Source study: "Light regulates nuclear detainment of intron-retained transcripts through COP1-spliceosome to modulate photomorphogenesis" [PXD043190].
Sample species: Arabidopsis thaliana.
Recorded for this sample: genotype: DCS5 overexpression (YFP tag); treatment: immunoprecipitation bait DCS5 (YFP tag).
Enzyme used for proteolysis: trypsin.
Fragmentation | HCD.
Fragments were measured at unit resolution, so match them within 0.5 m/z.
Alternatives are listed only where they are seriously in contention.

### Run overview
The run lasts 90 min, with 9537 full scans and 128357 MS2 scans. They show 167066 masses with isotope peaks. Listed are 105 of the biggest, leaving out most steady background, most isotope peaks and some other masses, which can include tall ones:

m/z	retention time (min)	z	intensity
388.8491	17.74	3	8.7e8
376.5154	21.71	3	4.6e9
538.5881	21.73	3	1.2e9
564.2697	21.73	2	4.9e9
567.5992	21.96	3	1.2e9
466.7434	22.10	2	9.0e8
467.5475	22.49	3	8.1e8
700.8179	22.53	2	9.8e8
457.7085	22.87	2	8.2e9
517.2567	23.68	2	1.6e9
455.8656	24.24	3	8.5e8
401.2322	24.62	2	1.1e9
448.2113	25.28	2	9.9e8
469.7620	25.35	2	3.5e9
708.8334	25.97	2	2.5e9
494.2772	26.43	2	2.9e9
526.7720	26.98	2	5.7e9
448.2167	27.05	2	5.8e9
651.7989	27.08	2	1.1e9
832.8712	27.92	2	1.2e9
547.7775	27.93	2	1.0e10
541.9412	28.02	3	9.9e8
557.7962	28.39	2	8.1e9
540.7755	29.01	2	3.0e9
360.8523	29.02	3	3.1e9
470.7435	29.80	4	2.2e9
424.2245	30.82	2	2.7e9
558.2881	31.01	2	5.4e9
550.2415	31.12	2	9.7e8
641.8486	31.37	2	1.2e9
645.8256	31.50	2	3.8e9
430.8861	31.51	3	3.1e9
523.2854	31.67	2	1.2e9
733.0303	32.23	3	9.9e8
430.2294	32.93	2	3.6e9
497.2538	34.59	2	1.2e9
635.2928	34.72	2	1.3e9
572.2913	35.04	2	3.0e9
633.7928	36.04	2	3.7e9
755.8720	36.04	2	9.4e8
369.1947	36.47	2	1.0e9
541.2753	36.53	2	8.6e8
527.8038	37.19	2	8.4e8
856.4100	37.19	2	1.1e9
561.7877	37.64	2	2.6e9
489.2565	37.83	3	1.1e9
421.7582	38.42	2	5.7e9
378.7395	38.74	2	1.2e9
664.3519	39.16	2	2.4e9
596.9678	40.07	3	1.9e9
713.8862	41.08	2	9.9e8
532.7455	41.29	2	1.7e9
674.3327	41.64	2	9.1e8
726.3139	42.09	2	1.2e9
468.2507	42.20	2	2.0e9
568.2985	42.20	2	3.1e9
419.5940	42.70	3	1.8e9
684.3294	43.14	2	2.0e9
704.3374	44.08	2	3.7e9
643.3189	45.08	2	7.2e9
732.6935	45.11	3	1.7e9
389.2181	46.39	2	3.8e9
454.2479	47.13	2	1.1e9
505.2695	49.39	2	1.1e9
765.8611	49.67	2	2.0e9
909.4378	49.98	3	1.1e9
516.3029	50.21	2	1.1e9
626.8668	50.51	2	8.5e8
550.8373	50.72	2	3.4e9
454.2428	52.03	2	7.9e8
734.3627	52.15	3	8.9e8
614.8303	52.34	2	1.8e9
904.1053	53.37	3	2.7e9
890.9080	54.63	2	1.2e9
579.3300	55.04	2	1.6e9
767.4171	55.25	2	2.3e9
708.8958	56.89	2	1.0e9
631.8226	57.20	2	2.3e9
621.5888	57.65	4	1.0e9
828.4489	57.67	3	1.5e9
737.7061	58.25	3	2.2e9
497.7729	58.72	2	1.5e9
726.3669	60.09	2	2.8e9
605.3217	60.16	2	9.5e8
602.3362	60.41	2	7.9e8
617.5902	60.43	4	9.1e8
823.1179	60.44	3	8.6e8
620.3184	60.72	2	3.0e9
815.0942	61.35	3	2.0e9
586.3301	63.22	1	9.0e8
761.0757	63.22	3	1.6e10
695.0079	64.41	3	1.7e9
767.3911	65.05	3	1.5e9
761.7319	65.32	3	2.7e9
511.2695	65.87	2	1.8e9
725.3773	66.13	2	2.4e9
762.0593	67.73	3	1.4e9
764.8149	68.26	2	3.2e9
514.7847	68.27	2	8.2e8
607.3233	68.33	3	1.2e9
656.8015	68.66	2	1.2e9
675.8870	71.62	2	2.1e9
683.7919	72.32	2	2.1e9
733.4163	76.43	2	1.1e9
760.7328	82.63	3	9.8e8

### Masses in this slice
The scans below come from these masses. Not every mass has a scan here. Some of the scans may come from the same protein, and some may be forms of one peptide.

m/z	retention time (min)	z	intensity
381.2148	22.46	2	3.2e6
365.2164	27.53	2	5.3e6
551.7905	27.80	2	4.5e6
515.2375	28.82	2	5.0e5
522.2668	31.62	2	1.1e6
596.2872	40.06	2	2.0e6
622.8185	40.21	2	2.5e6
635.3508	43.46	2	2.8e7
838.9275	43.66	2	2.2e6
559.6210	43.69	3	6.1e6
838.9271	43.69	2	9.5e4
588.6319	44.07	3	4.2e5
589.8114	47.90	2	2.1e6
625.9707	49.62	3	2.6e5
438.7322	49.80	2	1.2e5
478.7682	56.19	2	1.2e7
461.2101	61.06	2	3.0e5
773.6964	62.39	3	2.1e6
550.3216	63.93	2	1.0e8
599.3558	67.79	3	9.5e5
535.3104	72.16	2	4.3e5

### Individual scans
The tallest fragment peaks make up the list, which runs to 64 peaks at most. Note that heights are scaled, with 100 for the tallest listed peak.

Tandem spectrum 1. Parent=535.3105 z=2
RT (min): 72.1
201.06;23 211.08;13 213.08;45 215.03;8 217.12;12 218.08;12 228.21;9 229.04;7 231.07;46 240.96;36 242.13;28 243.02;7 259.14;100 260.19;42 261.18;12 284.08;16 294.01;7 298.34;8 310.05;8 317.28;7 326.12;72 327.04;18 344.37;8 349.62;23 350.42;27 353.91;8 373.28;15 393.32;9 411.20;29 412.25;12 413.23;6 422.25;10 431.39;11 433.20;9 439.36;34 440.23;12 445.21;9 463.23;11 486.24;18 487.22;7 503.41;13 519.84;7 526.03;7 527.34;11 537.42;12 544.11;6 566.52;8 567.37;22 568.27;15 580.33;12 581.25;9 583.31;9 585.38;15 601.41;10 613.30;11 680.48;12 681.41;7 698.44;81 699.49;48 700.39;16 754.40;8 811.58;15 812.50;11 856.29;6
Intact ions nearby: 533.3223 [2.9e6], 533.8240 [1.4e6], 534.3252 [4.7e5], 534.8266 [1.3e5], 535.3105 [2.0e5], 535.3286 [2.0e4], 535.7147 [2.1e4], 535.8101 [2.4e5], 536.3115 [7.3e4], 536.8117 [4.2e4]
Identified fragments: y3 (373.28) | y4 (486.24) | y5 (601.41) | y6 (698.44) | y7 (811.58) | b2 (259.14) | y6-18 (680.48) | a2 (231.07) | y4+i (487.22) | y6+i (699.49)
Possible identities:
* EEIPDLLKL	high, 99%
From: Delta-1-pyrroline-5-carboxylate synthase A (P5CSA, P54887) (or a close relative)

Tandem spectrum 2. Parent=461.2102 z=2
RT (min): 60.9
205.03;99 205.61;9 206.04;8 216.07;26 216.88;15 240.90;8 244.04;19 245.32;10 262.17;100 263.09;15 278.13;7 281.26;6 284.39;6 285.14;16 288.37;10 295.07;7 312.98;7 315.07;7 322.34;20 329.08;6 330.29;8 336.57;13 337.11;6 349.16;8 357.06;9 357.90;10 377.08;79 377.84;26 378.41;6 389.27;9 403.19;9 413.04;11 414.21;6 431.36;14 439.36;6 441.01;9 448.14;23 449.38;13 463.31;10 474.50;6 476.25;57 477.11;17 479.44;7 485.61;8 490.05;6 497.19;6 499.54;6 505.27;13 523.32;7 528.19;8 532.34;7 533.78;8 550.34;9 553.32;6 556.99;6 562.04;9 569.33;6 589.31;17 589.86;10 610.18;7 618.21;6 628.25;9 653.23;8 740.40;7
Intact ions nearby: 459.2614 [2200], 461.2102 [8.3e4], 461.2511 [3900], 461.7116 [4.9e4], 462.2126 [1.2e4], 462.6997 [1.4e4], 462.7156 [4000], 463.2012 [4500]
Identified fragments: y1 (205.03) | b3 (377.08) | b4 (476.25) | b5 (589.31) | b2-18 (244.04) | a3 (349.16) | y2 or b2 (262.17) | b4+i (477.11)
Possible identities:
* M(+15.99)NDVIAGW	high, 98%
From: Helicase ATP-binding domain-containing protein (AXX17_At5g33380, A0A178UJD5)

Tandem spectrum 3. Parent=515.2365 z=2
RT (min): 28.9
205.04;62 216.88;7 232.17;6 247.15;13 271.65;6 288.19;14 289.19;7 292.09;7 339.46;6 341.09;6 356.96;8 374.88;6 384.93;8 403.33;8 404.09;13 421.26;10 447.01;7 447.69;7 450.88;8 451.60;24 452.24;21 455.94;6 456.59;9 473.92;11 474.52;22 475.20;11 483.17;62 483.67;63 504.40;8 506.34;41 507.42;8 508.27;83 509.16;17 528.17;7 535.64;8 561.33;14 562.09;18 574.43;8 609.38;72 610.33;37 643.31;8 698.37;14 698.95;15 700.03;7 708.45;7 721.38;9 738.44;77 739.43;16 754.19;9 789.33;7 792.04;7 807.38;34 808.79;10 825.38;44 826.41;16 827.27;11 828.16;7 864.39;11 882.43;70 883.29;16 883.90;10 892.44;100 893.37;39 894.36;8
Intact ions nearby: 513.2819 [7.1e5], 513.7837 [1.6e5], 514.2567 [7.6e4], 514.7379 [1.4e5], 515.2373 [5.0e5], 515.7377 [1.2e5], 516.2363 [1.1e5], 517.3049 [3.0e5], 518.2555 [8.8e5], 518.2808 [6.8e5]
Identified fragments: y2 (288.19) | y4 (508.27) | y5 (609.38) | y6 (738.44) | y7 (825.38) | y8 (882.43) | b2 (205.04) | b3 (292.09) | b4 (421.26) | y6-17 (721.38) | y8-18 (864.39) | precursor-18^2 (506.34) | y4+i (509.16) | y5+i (610.33) | y6+i (739.43) | y7+i (826.41) | y8+i (883.29)
Possible identities:
* M(+15.99)GSETGYLR	high, 99%
From: La protein 1 (LA1, Q93ZV7)

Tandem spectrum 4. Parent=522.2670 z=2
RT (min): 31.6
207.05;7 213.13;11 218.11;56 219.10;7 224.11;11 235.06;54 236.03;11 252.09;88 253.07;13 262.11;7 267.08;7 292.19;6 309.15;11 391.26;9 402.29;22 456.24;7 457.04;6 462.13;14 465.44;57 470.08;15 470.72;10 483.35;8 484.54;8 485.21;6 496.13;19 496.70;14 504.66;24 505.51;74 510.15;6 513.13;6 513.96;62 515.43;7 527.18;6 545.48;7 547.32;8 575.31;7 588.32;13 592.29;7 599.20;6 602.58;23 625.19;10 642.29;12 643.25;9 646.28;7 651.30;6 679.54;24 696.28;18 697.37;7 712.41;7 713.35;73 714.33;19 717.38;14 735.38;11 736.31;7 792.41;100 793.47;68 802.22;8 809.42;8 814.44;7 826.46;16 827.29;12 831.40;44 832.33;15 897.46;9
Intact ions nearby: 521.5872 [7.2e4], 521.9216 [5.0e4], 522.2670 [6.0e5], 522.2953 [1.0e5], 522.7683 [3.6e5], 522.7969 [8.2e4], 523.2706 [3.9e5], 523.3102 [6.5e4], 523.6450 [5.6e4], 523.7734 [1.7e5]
Identified fragments: y2 (218.11) | y4 (402.29) | y6 (588.32) | y7 (735.38) | y8 (792.41) | y9^2 (465.44) | b2 (252.09) | b3 (309.15) | b4 (456.24) | b5 (527.18) | b6 (642.29) | b7 (713.35) | b8 (826.46) | b9 (897.46) | y7-18 (717.38) | b2-17 (235.06) | b3-17 (292.19) | b5-17 (510.15) | b6-17 (625.19) | b7-17 (696.28) | b8-17 (809.42) | a2 (224.11) | b7-17+i (697.37) | b7+i (714.33)
Possible identities:
* NHGFADAIAK	high, 99%
From: Triose phosphate/phosphate translocator TPT, chloroplastic (TPT, Q9ZSR7)

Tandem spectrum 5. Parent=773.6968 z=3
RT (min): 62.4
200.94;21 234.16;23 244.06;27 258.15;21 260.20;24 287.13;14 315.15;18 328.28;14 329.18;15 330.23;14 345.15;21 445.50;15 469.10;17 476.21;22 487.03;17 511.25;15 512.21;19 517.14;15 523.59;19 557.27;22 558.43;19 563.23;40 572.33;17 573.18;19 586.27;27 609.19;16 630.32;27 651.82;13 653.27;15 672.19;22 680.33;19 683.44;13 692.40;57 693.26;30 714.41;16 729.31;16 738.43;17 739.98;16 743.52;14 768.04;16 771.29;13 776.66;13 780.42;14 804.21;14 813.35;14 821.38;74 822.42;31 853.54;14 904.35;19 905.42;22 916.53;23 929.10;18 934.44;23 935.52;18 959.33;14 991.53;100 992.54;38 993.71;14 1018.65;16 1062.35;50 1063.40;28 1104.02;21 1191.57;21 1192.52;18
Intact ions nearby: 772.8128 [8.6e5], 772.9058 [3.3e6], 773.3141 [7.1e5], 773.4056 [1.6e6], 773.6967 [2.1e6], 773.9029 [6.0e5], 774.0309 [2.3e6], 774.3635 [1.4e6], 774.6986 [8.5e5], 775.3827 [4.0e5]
Identified fragments: y3 (345.15) | y4 (476.21) | y5 (563.23) | y6 (692.40) | y7 (821.38) | y8 (934.44) | y9 (991.53) | y10 (1062.35) | y11 (1191.57) | b3 (315.15) | b5 (557.27) | b6 (672.19) | b7 (771.29) | a3 (287.13) | y7+i (822.42) | y9+i (992.54) | y10+i (1063.40) | y11+i (1192.52)
Possible identities:
* AENELDVASAQEAGLEESMVAR	high, 99%
From: Delta-1-pyrroline-5-carboxylate synthase A (P5CSA, P54887)

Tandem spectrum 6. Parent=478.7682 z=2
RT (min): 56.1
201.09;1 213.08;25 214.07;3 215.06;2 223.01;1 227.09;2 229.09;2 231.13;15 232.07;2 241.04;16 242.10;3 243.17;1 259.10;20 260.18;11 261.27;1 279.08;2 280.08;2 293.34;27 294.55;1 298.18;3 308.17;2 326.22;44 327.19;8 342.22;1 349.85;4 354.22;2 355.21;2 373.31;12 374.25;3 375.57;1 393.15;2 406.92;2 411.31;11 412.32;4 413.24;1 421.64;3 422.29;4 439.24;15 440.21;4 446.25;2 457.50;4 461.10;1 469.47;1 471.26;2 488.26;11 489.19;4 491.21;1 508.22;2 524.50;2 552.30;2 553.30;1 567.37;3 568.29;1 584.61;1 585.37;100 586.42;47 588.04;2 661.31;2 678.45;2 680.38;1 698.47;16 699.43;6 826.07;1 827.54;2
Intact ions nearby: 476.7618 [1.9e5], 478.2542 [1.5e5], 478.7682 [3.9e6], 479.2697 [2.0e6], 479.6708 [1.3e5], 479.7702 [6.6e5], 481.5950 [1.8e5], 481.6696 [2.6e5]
Relative to scan 1, this peptide measures about 113.08 Da lighter. Recurring here: scan 1's b2. Shifted by that mass: that scan's y3 to 260.18 (y2 here), y4 to 373.31 (y3 here), y5 to 488.26 (y4 here), y6 to 585.37 (y5 here), y7 to 698.47 (y6 here).
Identified fragments: y2 (260.18) | y3 (373.31) | y4 (488.26) | y5 (585.37) | y5^2 (293.34) | y6 (698.47) | y6^2 (349.85) | b2 (259.10) | y5-18 (567.37) | b2-18 (241.04) | a2 (231.13) | y3+i (374.25) | y4+i (489.19) | y5-18+i (568.29) | y5+i (586.42) | y6+i (699.43)
Possible identities:
* EEIPDLLK	high, 99%
From: Delta-1-pyrroline-5-carboxylate synthase A (P5CSA, P54887) (or a close relative)

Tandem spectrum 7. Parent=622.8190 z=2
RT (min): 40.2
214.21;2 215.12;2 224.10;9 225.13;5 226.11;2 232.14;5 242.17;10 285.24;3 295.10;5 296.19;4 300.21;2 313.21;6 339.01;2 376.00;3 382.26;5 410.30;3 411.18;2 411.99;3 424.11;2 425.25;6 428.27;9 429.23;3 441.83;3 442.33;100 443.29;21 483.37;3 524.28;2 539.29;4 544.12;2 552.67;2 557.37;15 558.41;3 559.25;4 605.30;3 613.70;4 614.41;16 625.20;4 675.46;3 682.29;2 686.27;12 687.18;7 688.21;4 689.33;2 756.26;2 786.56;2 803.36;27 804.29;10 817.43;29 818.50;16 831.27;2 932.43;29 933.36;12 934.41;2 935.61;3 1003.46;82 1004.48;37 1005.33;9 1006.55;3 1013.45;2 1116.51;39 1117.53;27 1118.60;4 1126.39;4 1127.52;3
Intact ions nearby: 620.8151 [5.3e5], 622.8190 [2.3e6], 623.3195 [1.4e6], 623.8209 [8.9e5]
Identified fragments: y2 (232.14) | y4 (442.33) | y5 (557.37) | y6 (686.27) | y7 (817.43) | y8 (932.43) | y9 (1003.46) | y10 (1116.51) | b2 (242.17) | b3 (313.21) | b4 (428.27) | b5 (559.25) | b7 (803.36) | b9 (1013.45) | y2-17 (215.12) | y4-17 (425.25) | y5-18 (539.29) | b2-18 (224.10) | b4-18 (410.30) | a3 (285.24) | b4+i (429.23) | y4+i (443.29) | y5+i (558.41) | b7+i (804.29) | y7+i (818.50) | y8+i (933.36) | y9+i (1004.48) | y10+i (1117.53)
Possible identities:
* KLADMEDPIGR	high, 99%
From: Delta-1-pyrroline-5-carboxylate synthase A (P5CSA, P54887)

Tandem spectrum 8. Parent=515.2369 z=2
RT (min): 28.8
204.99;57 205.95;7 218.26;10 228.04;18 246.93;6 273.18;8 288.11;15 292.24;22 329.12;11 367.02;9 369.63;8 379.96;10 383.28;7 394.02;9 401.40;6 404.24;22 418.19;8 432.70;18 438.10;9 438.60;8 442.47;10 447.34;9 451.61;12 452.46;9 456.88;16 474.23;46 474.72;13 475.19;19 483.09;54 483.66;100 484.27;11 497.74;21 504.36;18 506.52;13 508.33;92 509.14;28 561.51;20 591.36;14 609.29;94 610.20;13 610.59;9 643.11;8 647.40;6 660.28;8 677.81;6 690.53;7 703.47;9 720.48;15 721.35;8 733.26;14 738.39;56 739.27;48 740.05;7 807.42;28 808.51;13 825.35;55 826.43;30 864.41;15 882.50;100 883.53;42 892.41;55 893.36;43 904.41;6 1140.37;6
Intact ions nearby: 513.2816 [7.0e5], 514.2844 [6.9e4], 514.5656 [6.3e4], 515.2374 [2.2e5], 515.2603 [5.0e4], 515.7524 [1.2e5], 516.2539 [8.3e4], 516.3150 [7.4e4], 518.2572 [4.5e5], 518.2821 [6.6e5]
The same precursor as scan 3 and at about the same time. Shared peaks include scan 3's b2, b3, y2, y4, y5, y6, y7 and y8.
Identified fragments: y2 (288.11) | y4 (508.33) | y5 (609.29) | y6 (738.39) | y6^2 (369.63) | y7 (825.35) | y8 (882.50) | b2 (204.99) | b3 (292.24) | y5-18 (591.36) | y7-18 (807.42) | y8-18 (864.41) | precursor-18^2 (506.52) | y4+i (509.14) | y5+i (610.20) | y7-18+i (808.51) | y7+i (826.43) | y8+i (883.53)
Possible identities:
* M(+15.99)GSETGYLR	high, 99%
From: La protein 1 (LA1, Q93ZV7)

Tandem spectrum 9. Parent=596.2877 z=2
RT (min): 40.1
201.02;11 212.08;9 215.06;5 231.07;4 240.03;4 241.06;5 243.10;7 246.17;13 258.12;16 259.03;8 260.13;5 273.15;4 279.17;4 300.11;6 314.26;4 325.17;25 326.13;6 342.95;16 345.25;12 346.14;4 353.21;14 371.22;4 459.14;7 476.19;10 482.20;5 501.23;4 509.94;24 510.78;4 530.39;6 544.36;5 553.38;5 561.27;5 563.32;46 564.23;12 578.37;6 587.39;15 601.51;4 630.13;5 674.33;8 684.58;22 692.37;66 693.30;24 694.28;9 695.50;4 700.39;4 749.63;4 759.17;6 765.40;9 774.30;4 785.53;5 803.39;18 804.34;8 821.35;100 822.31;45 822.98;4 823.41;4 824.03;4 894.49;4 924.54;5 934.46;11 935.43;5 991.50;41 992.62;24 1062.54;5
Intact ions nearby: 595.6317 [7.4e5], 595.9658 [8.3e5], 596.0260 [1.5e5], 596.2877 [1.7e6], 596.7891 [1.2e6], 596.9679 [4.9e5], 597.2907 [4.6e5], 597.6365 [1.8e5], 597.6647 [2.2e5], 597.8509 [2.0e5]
Against scan 5, the neutral mass is about 1127.51 Da lighter. Recurring here: scan 5's y3, y4, y5, y6, y7, y8, y9 and y10.
Identified fragments: y2 (246.17) | y3 (345.25) | y4 (476.19) | y5 (563.32) | y6 (692.37) | y7 (821.35) | y8 (934.46) | y9 (991.50) | y10 (1062.54) | b2 (201.02) | b3 (258.12) | b4 (371.22) | y6-18 (674.33) | y7-18 (803.39) | b3-18 (240.03) | b4-18 (353.21) | b5-18 (482.20) | precursor-18^2 (587.39) | y5+i (564.23) | y6+i (693.30) | y7+i (822.31) | y8+i (935.43) | y9+i (992.62)
Possible identities:
* EAGLEESMVAR	high, 99%
From: Delta-1-pyrroline-5-carboxylate synthase A (P5CSA, P54887)

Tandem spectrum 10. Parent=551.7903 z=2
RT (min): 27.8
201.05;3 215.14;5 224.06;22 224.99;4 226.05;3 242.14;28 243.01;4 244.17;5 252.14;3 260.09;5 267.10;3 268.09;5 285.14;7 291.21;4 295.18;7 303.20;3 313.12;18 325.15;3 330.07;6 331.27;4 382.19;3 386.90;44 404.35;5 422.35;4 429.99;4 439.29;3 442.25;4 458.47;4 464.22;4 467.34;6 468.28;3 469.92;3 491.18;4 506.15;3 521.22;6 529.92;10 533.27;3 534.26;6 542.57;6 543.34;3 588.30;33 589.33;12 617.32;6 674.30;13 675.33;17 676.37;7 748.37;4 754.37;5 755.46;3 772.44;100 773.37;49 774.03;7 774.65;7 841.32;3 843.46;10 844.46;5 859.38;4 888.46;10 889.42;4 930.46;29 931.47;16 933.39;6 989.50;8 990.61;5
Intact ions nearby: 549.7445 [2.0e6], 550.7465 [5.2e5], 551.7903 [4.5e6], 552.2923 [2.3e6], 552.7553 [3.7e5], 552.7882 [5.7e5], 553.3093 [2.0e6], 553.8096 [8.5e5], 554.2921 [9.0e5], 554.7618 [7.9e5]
Identified fragments: y3 (291.21) | y4 (404.35) | y5 (491.18) | y6 (588.30) | y7 (675.33) | y8 (772.44) | y8^2 (386.90) | y9 (843.46) | y10 (930.46) | b3 (260.09) | y8-18 (754.37) | b3-18 (242.14) | b4-18 (313.12) | a4 (303.20) | y6+i (589.33) | y7+i (676.37) | y8+i (773.37) | y9+i (844.46) | y10+i (931.47)
Possible identities:
* ATSAPSPSLGSK	high, 99%
From: hypothetical protein (AXX17_At3g07450, A0A384LA38)

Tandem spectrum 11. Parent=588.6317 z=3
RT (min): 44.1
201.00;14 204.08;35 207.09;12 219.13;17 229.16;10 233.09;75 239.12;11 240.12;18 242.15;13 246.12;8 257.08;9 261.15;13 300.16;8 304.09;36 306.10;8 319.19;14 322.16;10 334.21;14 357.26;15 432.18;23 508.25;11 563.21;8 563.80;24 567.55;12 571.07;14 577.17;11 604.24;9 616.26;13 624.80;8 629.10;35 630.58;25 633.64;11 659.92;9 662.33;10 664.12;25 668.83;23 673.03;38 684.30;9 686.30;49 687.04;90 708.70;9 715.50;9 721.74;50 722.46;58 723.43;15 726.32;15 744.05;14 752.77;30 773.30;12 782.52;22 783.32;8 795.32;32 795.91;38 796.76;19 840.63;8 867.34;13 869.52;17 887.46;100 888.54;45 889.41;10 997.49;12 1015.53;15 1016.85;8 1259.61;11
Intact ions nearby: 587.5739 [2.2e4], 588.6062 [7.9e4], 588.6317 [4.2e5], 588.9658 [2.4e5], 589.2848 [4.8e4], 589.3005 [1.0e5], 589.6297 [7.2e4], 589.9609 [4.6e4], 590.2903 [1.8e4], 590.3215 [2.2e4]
Identified fragments: y2 (204.08) | y3 (319.19) | y4 (432.18) | y6 (662.33) | y8 (887.46) | y9 (1015.53) | y11^2 (629.10) | y12^2 (686.30) | y13^2 (721.74) | y14^2 (795.91) | b3 (322.16) | y7-17 (773.30) | b3-18 (304.09) | b5 or y9^2 (508.25) | y8+i (888.54)
Possible identities:
* SSFADLQKPQTELDGK	high, 99%
From: Delta-1-pyrroline-5-carboxylate synthase A (P5CSA, P54887)

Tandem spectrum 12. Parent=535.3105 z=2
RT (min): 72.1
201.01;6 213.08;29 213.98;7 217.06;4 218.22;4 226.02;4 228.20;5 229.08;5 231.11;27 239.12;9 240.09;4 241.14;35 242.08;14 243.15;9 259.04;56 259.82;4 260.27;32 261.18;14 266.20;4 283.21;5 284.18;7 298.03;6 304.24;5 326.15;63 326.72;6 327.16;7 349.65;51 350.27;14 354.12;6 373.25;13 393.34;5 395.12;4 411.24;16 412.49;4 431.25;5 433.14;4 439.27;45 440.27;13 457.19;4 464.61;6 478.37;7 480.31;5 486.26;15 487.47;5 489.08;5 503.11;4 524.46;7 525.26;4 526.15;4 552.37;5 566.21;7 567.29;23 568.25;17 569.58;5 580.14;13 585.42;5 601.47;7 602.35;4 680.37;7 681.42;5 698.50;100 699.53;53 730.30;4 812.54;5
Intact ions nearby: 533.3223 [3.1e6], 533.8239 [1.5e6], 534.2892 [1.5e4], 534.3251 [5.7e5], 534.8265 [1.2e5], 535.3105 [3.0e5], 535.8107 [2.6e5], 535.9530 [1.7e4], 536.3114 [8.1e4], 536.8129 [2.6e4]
The same precursor as scan 1 and at about the same time. Shared peaks include scan 1's b2, y3, y4, y5 and y6.
Identified fragments: y3 (373.25) | y4 (486.26) | y5 (601.47) | y6 (698.50) | y6^2 (349.65) | b2 (259.04) | b2-18 (241.14) | b3-18 (354.12) | b5-18 (566.21) | a2 (231.11) | y6+i (699.53)
Possible identities:
* EEIPDLLKL	high, 99%
From: Delta-1-pyrroline-5-carboxylate synthase A (P5CSA, P54887) (or a close relative)

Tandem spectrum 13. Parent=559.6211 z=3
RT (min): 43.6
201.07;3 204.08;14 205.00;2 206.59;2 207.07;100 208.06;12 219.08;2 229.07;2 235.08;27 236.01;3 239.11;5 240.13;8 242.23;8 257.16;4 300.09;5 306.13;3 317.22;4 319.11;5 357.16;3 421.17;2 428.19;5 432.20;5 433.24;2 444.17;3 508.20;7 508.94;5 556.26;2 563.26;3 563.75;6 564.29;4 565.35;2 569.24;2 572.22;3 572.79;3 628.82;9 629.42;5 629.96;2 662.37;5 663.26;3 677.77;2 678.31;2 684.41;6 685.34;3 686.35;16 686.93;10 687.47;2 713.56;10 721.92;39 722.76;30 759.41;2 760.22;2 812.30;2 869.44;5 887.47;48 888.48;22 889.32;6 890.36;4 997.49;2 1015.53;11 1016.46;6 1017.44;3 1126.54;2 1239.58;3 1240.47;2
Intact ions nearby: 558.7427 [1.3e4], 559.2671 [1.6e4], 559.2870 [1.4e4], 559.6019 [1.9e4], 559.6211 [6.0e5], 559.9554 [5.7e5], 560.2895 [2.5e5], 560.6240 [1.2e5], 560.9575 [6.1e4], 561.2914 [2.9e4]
Against scan 11, the neutral mass is about 87.03 Da lighter. The peaks in common include that scan's y2, y3, y4, y11^2, y12^2 and y13^2. Shifted by that mass: scan 11's b3 to 235.08 (b2 here).
Identified fragments: y2 (204.08) | y3 (319.11) | y4 (432.20) | y10^2 (572.22) | y11^2 (628.82) | y12^2 (686.35) | y13^2 (721.92) | b2 (235.08) | b3 (306.13) | b4 (421.17) | y10-18^2 (563.26) | a2 (207.07) | y8 or b8 (887.47) | y9 or b9 (1015.53) | y4+i (433.24)
Possible identities:
* SFADLQKPQTELDGK	high, 99%
From: Delta-1-pyrroline-5-carboxylate synthase A (P5CSA, P54887)

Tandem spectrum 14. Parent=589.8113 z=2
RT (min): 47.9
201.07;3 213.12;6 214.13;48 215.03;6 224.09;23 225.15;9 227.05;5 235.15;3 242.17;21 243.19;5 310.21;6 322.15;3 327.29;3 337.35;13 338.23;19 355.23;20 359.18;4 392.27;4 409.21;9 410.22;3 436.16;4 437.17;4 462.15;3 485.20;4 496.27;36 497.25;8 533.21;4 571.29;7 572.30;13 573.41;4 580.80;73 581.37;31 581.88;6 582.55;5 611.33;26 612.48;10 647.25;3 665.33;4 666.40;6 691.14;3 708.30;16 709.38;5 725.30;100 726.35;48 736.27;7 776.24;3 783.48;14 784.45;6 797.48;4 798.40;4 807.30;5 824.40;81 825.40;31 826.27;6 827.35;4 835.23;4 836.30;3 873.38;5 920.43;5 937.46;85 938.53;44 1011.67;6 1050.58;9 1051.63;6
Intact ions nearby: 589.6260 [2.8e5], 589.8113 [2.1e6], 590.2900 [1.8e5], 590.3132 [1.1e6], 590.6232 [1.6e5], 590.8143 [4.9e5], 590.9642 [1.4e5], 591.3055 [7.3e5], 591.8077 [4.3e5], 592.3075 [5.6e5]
Identified fragments: y2 (322.15) | y3 (409.21) | y4 (496.27) | y5 (611.33) | y6 (725.30) | y7 (824.40) | y8 (937.46) | y9 (1050.58) | b2 (242.17) | b3 (355.23) | y3-17 (392.27) | y6-17 (708.30) | y7-17 (807.30) | y8-17 (920.43) | b2-18 (224.09) | b3-18 (337.35) | b3-17 (338.23) | b6-18 (665.33) | b6-17 (666.40) | a2 (214.13) | a3 (327.29) | precursor-18^2 (580.80) | y3+i (410.22) | y4+i (497.25) | y5+i (612.48) | y6-17+i (709.38) | y6+i (726.35) | y7+i (825.40) | y8+i (938.53) | y9+i (1051.63)
Possible identities:
* QLLVNDSSFR	high, 99%
From: Delta-1-pyrroline-5-carboxylate synthase A (P5CSA, P54887)

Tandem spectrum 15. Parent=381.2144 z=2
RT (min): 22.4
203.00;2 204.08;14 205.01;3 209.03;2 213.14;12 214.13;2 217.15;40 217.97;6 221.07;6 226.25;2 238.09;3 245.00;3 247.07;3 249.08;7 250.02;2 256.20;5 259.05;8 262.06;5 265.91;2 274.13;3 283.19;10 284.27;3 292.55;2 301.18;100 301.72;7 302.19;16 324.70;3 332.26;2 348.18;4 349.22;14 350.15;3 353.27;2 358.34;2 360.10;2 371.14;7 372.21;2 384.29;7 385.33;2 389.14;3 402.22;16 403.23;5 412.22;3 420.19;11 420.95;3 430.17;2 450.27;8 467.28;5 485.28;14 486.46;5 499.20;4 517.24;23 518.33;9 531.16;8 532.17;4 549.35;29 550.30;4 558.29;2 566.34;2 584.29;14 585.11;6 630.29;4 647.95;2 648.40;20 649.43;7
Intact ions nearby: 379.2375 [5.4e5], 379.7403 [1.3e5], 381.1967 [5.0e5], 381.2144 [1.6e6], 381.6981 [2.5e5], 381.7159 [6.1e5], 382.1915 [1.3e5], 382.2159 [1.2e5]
Identified fragments: y2 (204.08) | y3 (301.18) | y4 (402.22) | y5 (549.35) | y6 (648.40) | b2 (213.14) | b5 (558.29) | y3-18 (283.19) | y4-18 (384.29) | y6-18 (630.29) | y4-18+i (385.33) | y4+i (403.23) | y5+i (550.30) | y6+i (649.43)
Possible identities:
* LVM(+15.99)TPGK	high, 99%
From: Delta-1-pyrroline-5-carboxylate synthase A (P5CSA, P54887)

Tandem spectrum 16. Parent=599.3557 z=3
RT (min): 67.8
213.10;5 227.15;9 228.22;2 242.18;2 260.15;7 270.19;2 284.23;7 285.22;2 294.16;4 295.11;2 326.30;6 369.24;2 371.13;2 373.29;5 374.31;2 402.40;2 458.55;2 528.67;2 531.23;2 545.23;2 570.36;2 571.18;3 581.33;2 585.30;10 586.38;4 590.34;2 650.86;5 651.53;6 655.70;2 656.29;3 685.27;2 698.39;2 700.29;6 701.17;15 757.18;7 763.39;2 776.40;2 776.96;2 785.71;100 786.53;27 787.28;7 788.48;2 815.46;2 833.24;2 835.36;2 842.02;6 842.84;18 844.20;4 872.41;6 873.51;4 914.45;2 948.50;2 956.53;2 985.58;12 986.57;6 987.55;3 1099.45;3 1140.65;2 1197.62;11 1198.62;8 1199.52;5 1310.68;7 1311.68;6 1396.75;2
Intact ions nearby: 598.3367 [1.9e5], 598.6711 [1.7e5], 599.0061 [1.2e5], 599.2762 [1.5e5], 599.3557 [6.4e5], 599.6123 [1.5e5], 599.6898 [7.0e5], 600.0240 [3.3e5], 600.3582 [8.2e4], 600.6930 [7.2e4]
Relative to scan 6, this peptide measures about 839.52 Da heavier. Shared peaks include that scan's y2, y3, y5 and y6.
Identified fragments: y2 (260.15) | y3 (373.29) | y5 (585.30) | y6 (698.39) | y8 (956.53) | y11^2 (650.86) | y12^2 (700.29) | y13^2 (757.18) | y14^2 (785.71) | y15^2 (842.02) | b2 (227.15) | b3 (284.23) | y14-18^2 (776.40) | a4 (369.24) | y5+i (586.38)
Possible identities:
* LIGLVTSREEIPDLLK	high, 99%
From: Delta-1-pyrroline-5-carboxylate synthase A (P5CSA, P54887) (or a close relative)

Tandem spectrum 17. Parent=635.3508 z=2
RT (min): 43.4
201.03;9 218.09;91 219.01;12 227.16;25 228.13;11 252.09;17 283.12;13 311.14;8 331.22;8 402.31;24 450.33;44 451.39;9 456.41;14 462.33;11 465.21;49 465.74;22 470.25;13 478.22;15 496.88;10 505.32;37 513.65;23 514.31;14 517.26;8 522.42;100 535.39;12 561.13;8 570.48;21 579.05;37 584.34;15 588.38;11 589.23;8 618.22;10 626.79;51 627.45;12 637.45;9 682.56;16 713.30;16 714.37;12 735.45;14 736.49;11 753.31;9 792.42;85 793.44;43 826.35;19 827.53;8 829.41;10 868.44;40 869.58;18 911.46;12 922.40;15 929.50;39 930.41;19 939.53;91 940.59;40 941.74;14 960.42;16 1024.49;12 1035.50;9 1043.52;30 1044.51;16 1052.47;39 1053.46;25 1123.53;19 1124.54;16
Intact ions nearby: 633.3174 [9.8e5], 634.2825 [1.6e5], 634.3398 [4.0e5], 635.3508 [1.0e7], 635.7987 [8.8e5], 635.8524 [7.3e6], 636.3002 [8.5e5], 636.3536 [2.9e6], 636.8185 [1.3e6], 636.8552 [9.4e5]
Compared with scan 4, this peptide measures about 226.17 Da heavier. The peaks in common include that scan's y2, y4, y6, y7, y8 and y9^2. Shifted by that mass: scan 4's b2 to 478.22 (b4 here), b3 to 535.39 (b5 here), b5 to 753.31 (b7 here), b6 to 868.44 (b8 here), b7 to 939.53 (b9 here).
Identified fragments: y2 (218.09) | y3 (331.22) | y4 (402.31) | y6 (588.38) | y7 (735.45) | y8 (792.42) | y9 (929.50) | y9^2 (465.21) | y10 (1043.52) | y10^2 (522.42) | y11^2 (579.05) | b2 (227.16) | b4 (478.22) | b5 (535.39) | b7 (753.31) | b8 (868.44) | b9 (939.53) | b10 (1052.47) | b11 (1123.53) | b9-17 (922.40) | b10-17 (1035.50) | a4 (450.33) | y5 or b5-18 (517.26) | y9-18 or a9 (911.46) | y8+i (793.44) | b8+i (869.58) | y9+i (930.41) | b9+i (940.59) | y10+i (1044.51) | b10+i (1053.46) | b11+i (1124.54)
Possible identities:
* LLNHGFADAIAK	high, 99%
From: Triose phosphate/phosphate translocator TPT, chloroplastic (TPT, Q9ZSR7)

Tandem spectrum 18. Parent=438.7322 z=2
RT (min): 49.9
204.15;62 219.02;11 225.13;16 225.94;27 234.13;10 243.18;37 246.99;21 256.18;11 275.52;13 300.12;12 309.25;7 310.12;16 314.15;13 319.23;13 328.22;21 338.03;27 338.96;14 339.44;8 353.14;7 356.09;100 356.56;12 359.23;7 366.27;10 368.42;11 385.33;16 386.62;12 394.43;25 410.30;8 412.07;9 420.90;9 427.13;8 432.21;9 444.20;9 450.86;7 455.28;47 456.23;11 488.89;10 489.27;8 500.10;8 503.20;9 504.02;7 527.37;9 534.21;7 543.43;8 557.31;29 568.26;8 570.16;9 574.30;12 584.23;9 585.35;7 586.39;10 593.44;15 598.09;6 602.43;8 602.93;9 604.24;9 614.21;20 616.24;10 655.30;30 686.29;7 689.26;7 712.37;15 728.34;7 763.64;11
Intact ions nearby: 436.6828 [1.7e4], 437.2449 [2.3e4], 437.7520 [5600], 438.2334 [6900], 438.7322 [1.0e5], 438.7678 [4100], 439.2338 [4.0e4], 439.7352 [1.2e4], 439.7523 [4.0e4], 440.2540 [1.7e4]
Identified fragments: y2 (204.15) | b2 (243.18) | b3 (356.09) | b4 (455.28) | b5 (602.43) | b2-18 (225.13) | b7-18 (712.37) | a3 (328.22) | b4+i (456.23)
Possible identities:
* QNLVFAGQ	fairly high, 95%
From: La protein 1 (LA1, Q93ZV7)

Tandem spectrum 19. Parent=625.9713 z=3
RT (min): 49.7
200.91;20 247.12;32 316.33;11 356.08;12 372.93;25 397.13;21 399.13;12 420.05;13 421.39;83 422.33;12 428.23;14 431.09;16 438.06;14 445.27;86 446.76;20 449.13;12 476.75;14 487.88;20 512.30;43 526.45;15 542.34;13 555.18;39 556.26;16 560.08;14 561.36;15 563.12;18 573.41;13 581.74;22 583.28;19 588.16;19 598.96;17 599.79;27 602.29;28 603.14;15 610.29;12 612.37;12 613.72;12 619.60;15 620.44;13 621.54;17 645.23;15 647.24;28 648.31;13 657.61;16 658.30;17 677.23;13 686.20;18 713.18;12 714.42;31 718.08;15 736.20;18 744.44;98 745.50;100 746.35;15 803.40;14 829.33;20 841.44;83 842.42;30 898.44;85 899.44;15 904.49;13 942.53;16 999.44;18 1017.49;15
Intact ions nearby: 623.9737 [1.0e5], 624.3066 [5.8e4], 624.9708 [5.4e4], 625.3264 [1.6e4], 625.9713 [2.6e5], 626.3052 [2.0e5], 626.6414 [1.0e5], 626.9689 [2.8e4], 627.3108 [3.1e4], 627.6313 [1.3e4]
Identified fragments: y4 (445.27) | y6 (647.24) | y7 (744.44) | y8 (841.44) | y8^2 (421.39) | y9 (898.44) | y10 (999.44) | y11^2 (581.74) | b7 (714.42) | y4-17 (428.23) | b6-18 (583.28) | b10-18 (1017.49) | y6+i (648.31) | y8+i (842.42) | y9+i (899.44)
Possible identities:
* LSDVEGLYTGPPSDPNSK	high, 99%
From: Delta-1-pyrroline-5-carboxylate synthase A (P5CSA, P54887)

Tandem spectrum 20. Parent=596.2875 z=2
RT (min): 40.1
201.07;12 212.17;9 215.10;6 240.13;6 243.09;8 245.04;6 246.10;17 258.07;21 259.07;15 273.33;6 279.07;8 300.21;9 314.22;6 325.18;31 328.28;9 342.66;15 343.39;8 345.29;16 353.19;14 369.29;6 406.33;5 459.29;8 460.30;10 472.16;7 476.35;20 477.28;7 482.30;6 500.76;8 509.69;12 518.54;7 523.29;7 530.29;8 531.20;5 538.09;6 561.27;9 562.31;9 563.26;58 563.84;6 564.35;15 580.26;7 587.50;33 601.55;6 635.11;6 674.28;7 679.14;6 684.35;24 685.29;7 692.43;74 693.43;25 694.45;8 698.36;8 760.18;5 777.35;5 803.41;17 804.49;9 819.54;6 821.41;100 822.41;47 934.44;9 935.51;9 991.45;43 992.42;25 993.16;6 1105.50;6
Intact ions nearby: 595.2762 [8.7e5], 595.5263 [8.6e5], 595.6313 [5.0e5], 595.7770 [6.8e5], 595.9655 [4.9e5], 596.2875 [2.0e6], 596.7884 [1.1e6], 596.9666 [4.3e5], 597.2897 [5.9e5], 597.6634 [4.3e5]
Same precursor as scan 9 and at about the same time. Recurring here: that scan's y2, y3, y4, y5, y6, y7, y8 and y9.
Identified fragments: y2 (246.10) | y3 (345.29) | y4 (476.35) | y5 (563.26) | y6 (692.43) | y7 (821.41) | y8 (934.44) | y9 (991.45) | b2 (201.07) | b3 (258.07) | y3-17 (328.28) | y6-18 (674.28) | y7-18 (803.41) | b3-18 (240.13) | b4-18 (353.19) | b5-18 (482.30) | b7-18 (698.36) | precursor-18^2 (587.50) | y4+i (477.28) | y6+i (693.43) | y7-18+i (804.49) | y7+i (822.41) | y9+i (992.42)
Possible identities:
* EAGLEESMVAR	high, 99%
From: Delta-1-pyrroline-5-carboxylate synthase A (P5CSA, P54887)

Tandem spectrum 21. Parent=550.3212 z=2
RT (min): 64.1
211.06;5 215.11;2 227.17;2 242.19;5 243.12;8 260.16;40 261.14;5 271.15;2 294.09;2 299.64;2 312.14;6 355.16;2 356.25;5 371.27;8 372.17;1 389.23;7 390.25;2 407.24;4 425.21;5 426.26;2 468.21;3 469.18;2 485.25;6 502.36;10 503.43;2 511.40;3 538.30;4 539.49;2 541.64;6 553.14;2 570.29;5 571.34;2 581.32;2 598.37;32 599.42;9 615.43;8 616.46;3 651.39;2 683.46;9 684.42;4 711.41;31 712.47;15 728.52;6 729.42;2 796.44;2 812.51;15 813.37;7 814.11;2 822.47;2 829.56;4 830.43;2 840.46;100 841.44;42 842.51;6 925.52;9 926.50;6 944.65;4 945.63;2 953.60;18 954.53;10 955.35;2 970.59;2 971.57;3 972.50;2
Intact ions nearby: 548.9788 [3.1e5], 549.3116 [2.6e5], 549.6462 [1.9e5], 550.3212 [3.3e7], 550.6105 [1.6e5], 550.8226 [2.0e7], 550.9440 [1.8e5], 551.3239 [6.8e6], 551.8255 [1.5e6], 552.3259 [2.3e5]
Identified fragments: y2 (260.16) | y4 (502.36) | y5 (615.43) | y6 (728.52) | y8 (971.57) | b5 (485.25) | b6 (598.37) | b8 (840.46) | b9 (953.60) | y2-18 (242.19) | b5-17 (468.21) | b6-17 (581.32) | b8-18 (822.47) | a8 (812.51) | a9 (925.52) | y4+i (503.43) | b6+i (599.42) | y5+i (616.46) | y6+i (729.42) | b8+i (841.44) | y8+i (972.50)
Possible identities:
* GAENLLEILK	low, 55%
* GAENLLIELK	low, 40%
From: hypothetical protein (AT9943_LOCUS4276, A0A7G2E5K6), if the peptide is right

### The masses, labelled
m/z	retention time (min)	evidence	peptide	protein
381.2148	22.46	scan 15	LVM(+15.99)TPGK	P5CSA
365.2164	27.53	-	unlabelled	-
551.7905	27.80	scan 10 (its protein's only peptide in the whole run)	ATSAPSPSLGSK	hypothetical protein (A0A384LA38) (rests on one peptide)
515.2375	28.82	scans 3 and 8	M(+15.99)GSETGYLR	LA1
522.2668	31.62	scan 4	NHGFADAIAK	TPT
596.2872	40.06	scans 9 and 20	EAGLEESMVAR	P5CSA
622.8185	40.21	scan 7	KLADMEDPIGR	P5CSA
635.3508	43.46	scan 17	LLNHGFADAIAK	TPT
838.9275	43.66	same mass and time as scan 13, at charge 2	SFADLQKPQTELDGK	P5CSA
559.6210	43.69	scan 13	SFADLQKPQTELDGK	P5CSA
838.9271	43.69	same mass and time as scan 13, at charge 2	SFADLQKPQTELDGK	P5CSA
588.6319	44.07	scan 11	SSFADLQKPQTELDGK	P5CSA
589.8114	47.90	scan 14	QLLVNDSSFR	P5CSA
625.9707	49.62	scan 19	LSDVEGLYTGPPSDPNSK	P5CSA
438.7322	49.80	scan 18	QNLVFAGQ	LA1
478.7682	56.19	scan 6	EEIPDLLK	P5CSA (or a close relative)
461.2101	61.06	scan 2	M(+15.99)NDVIAGW	Helicase ATP-binding domain-containing protein (A0A178UJD5)
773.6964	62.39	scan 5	AENELDVASAQEAGLEESMVAR	P5CSA
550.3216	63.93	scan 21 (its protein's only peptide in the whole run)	GAENLLEILK (uncertain)	hypothetical protein (A0A7G2E5K6), if the peptide is right (rests on one peptide)
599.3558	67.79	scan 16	LIGLVTSREEIPDLLK	P5CSA (or a close relative)
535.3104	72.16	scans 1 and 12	EEIPDLLKL	P5CSA (or a close relative)

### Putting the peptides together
- Scans 1, 5, 6, 7, 9, 11, 12, 13, 14, 15, 16, 19 and 20: 11 peptides of Delta-1-pyrroline-5-carboxylate synthase A (P5CSA, P54887). These scans cover residues 78-93, 120-129, 195-212, 337-365, 375-385 and 464-480 of its 717 residues. 3 of the peptides could also come from a close relative.
- Scans 3, 8 and 18: 2 peptides of La protein 1 (LA1, Q93ZV7). These scans cover residues 177-184 and 336-344 of its 433 residues.
- Scans 4 and 17: 2 peptides of Triose phosphate/phosphate translocator TPT, chloroplastic (TPT, Q9ZSR7). These scans cover residues 305-316 of its 410 residues.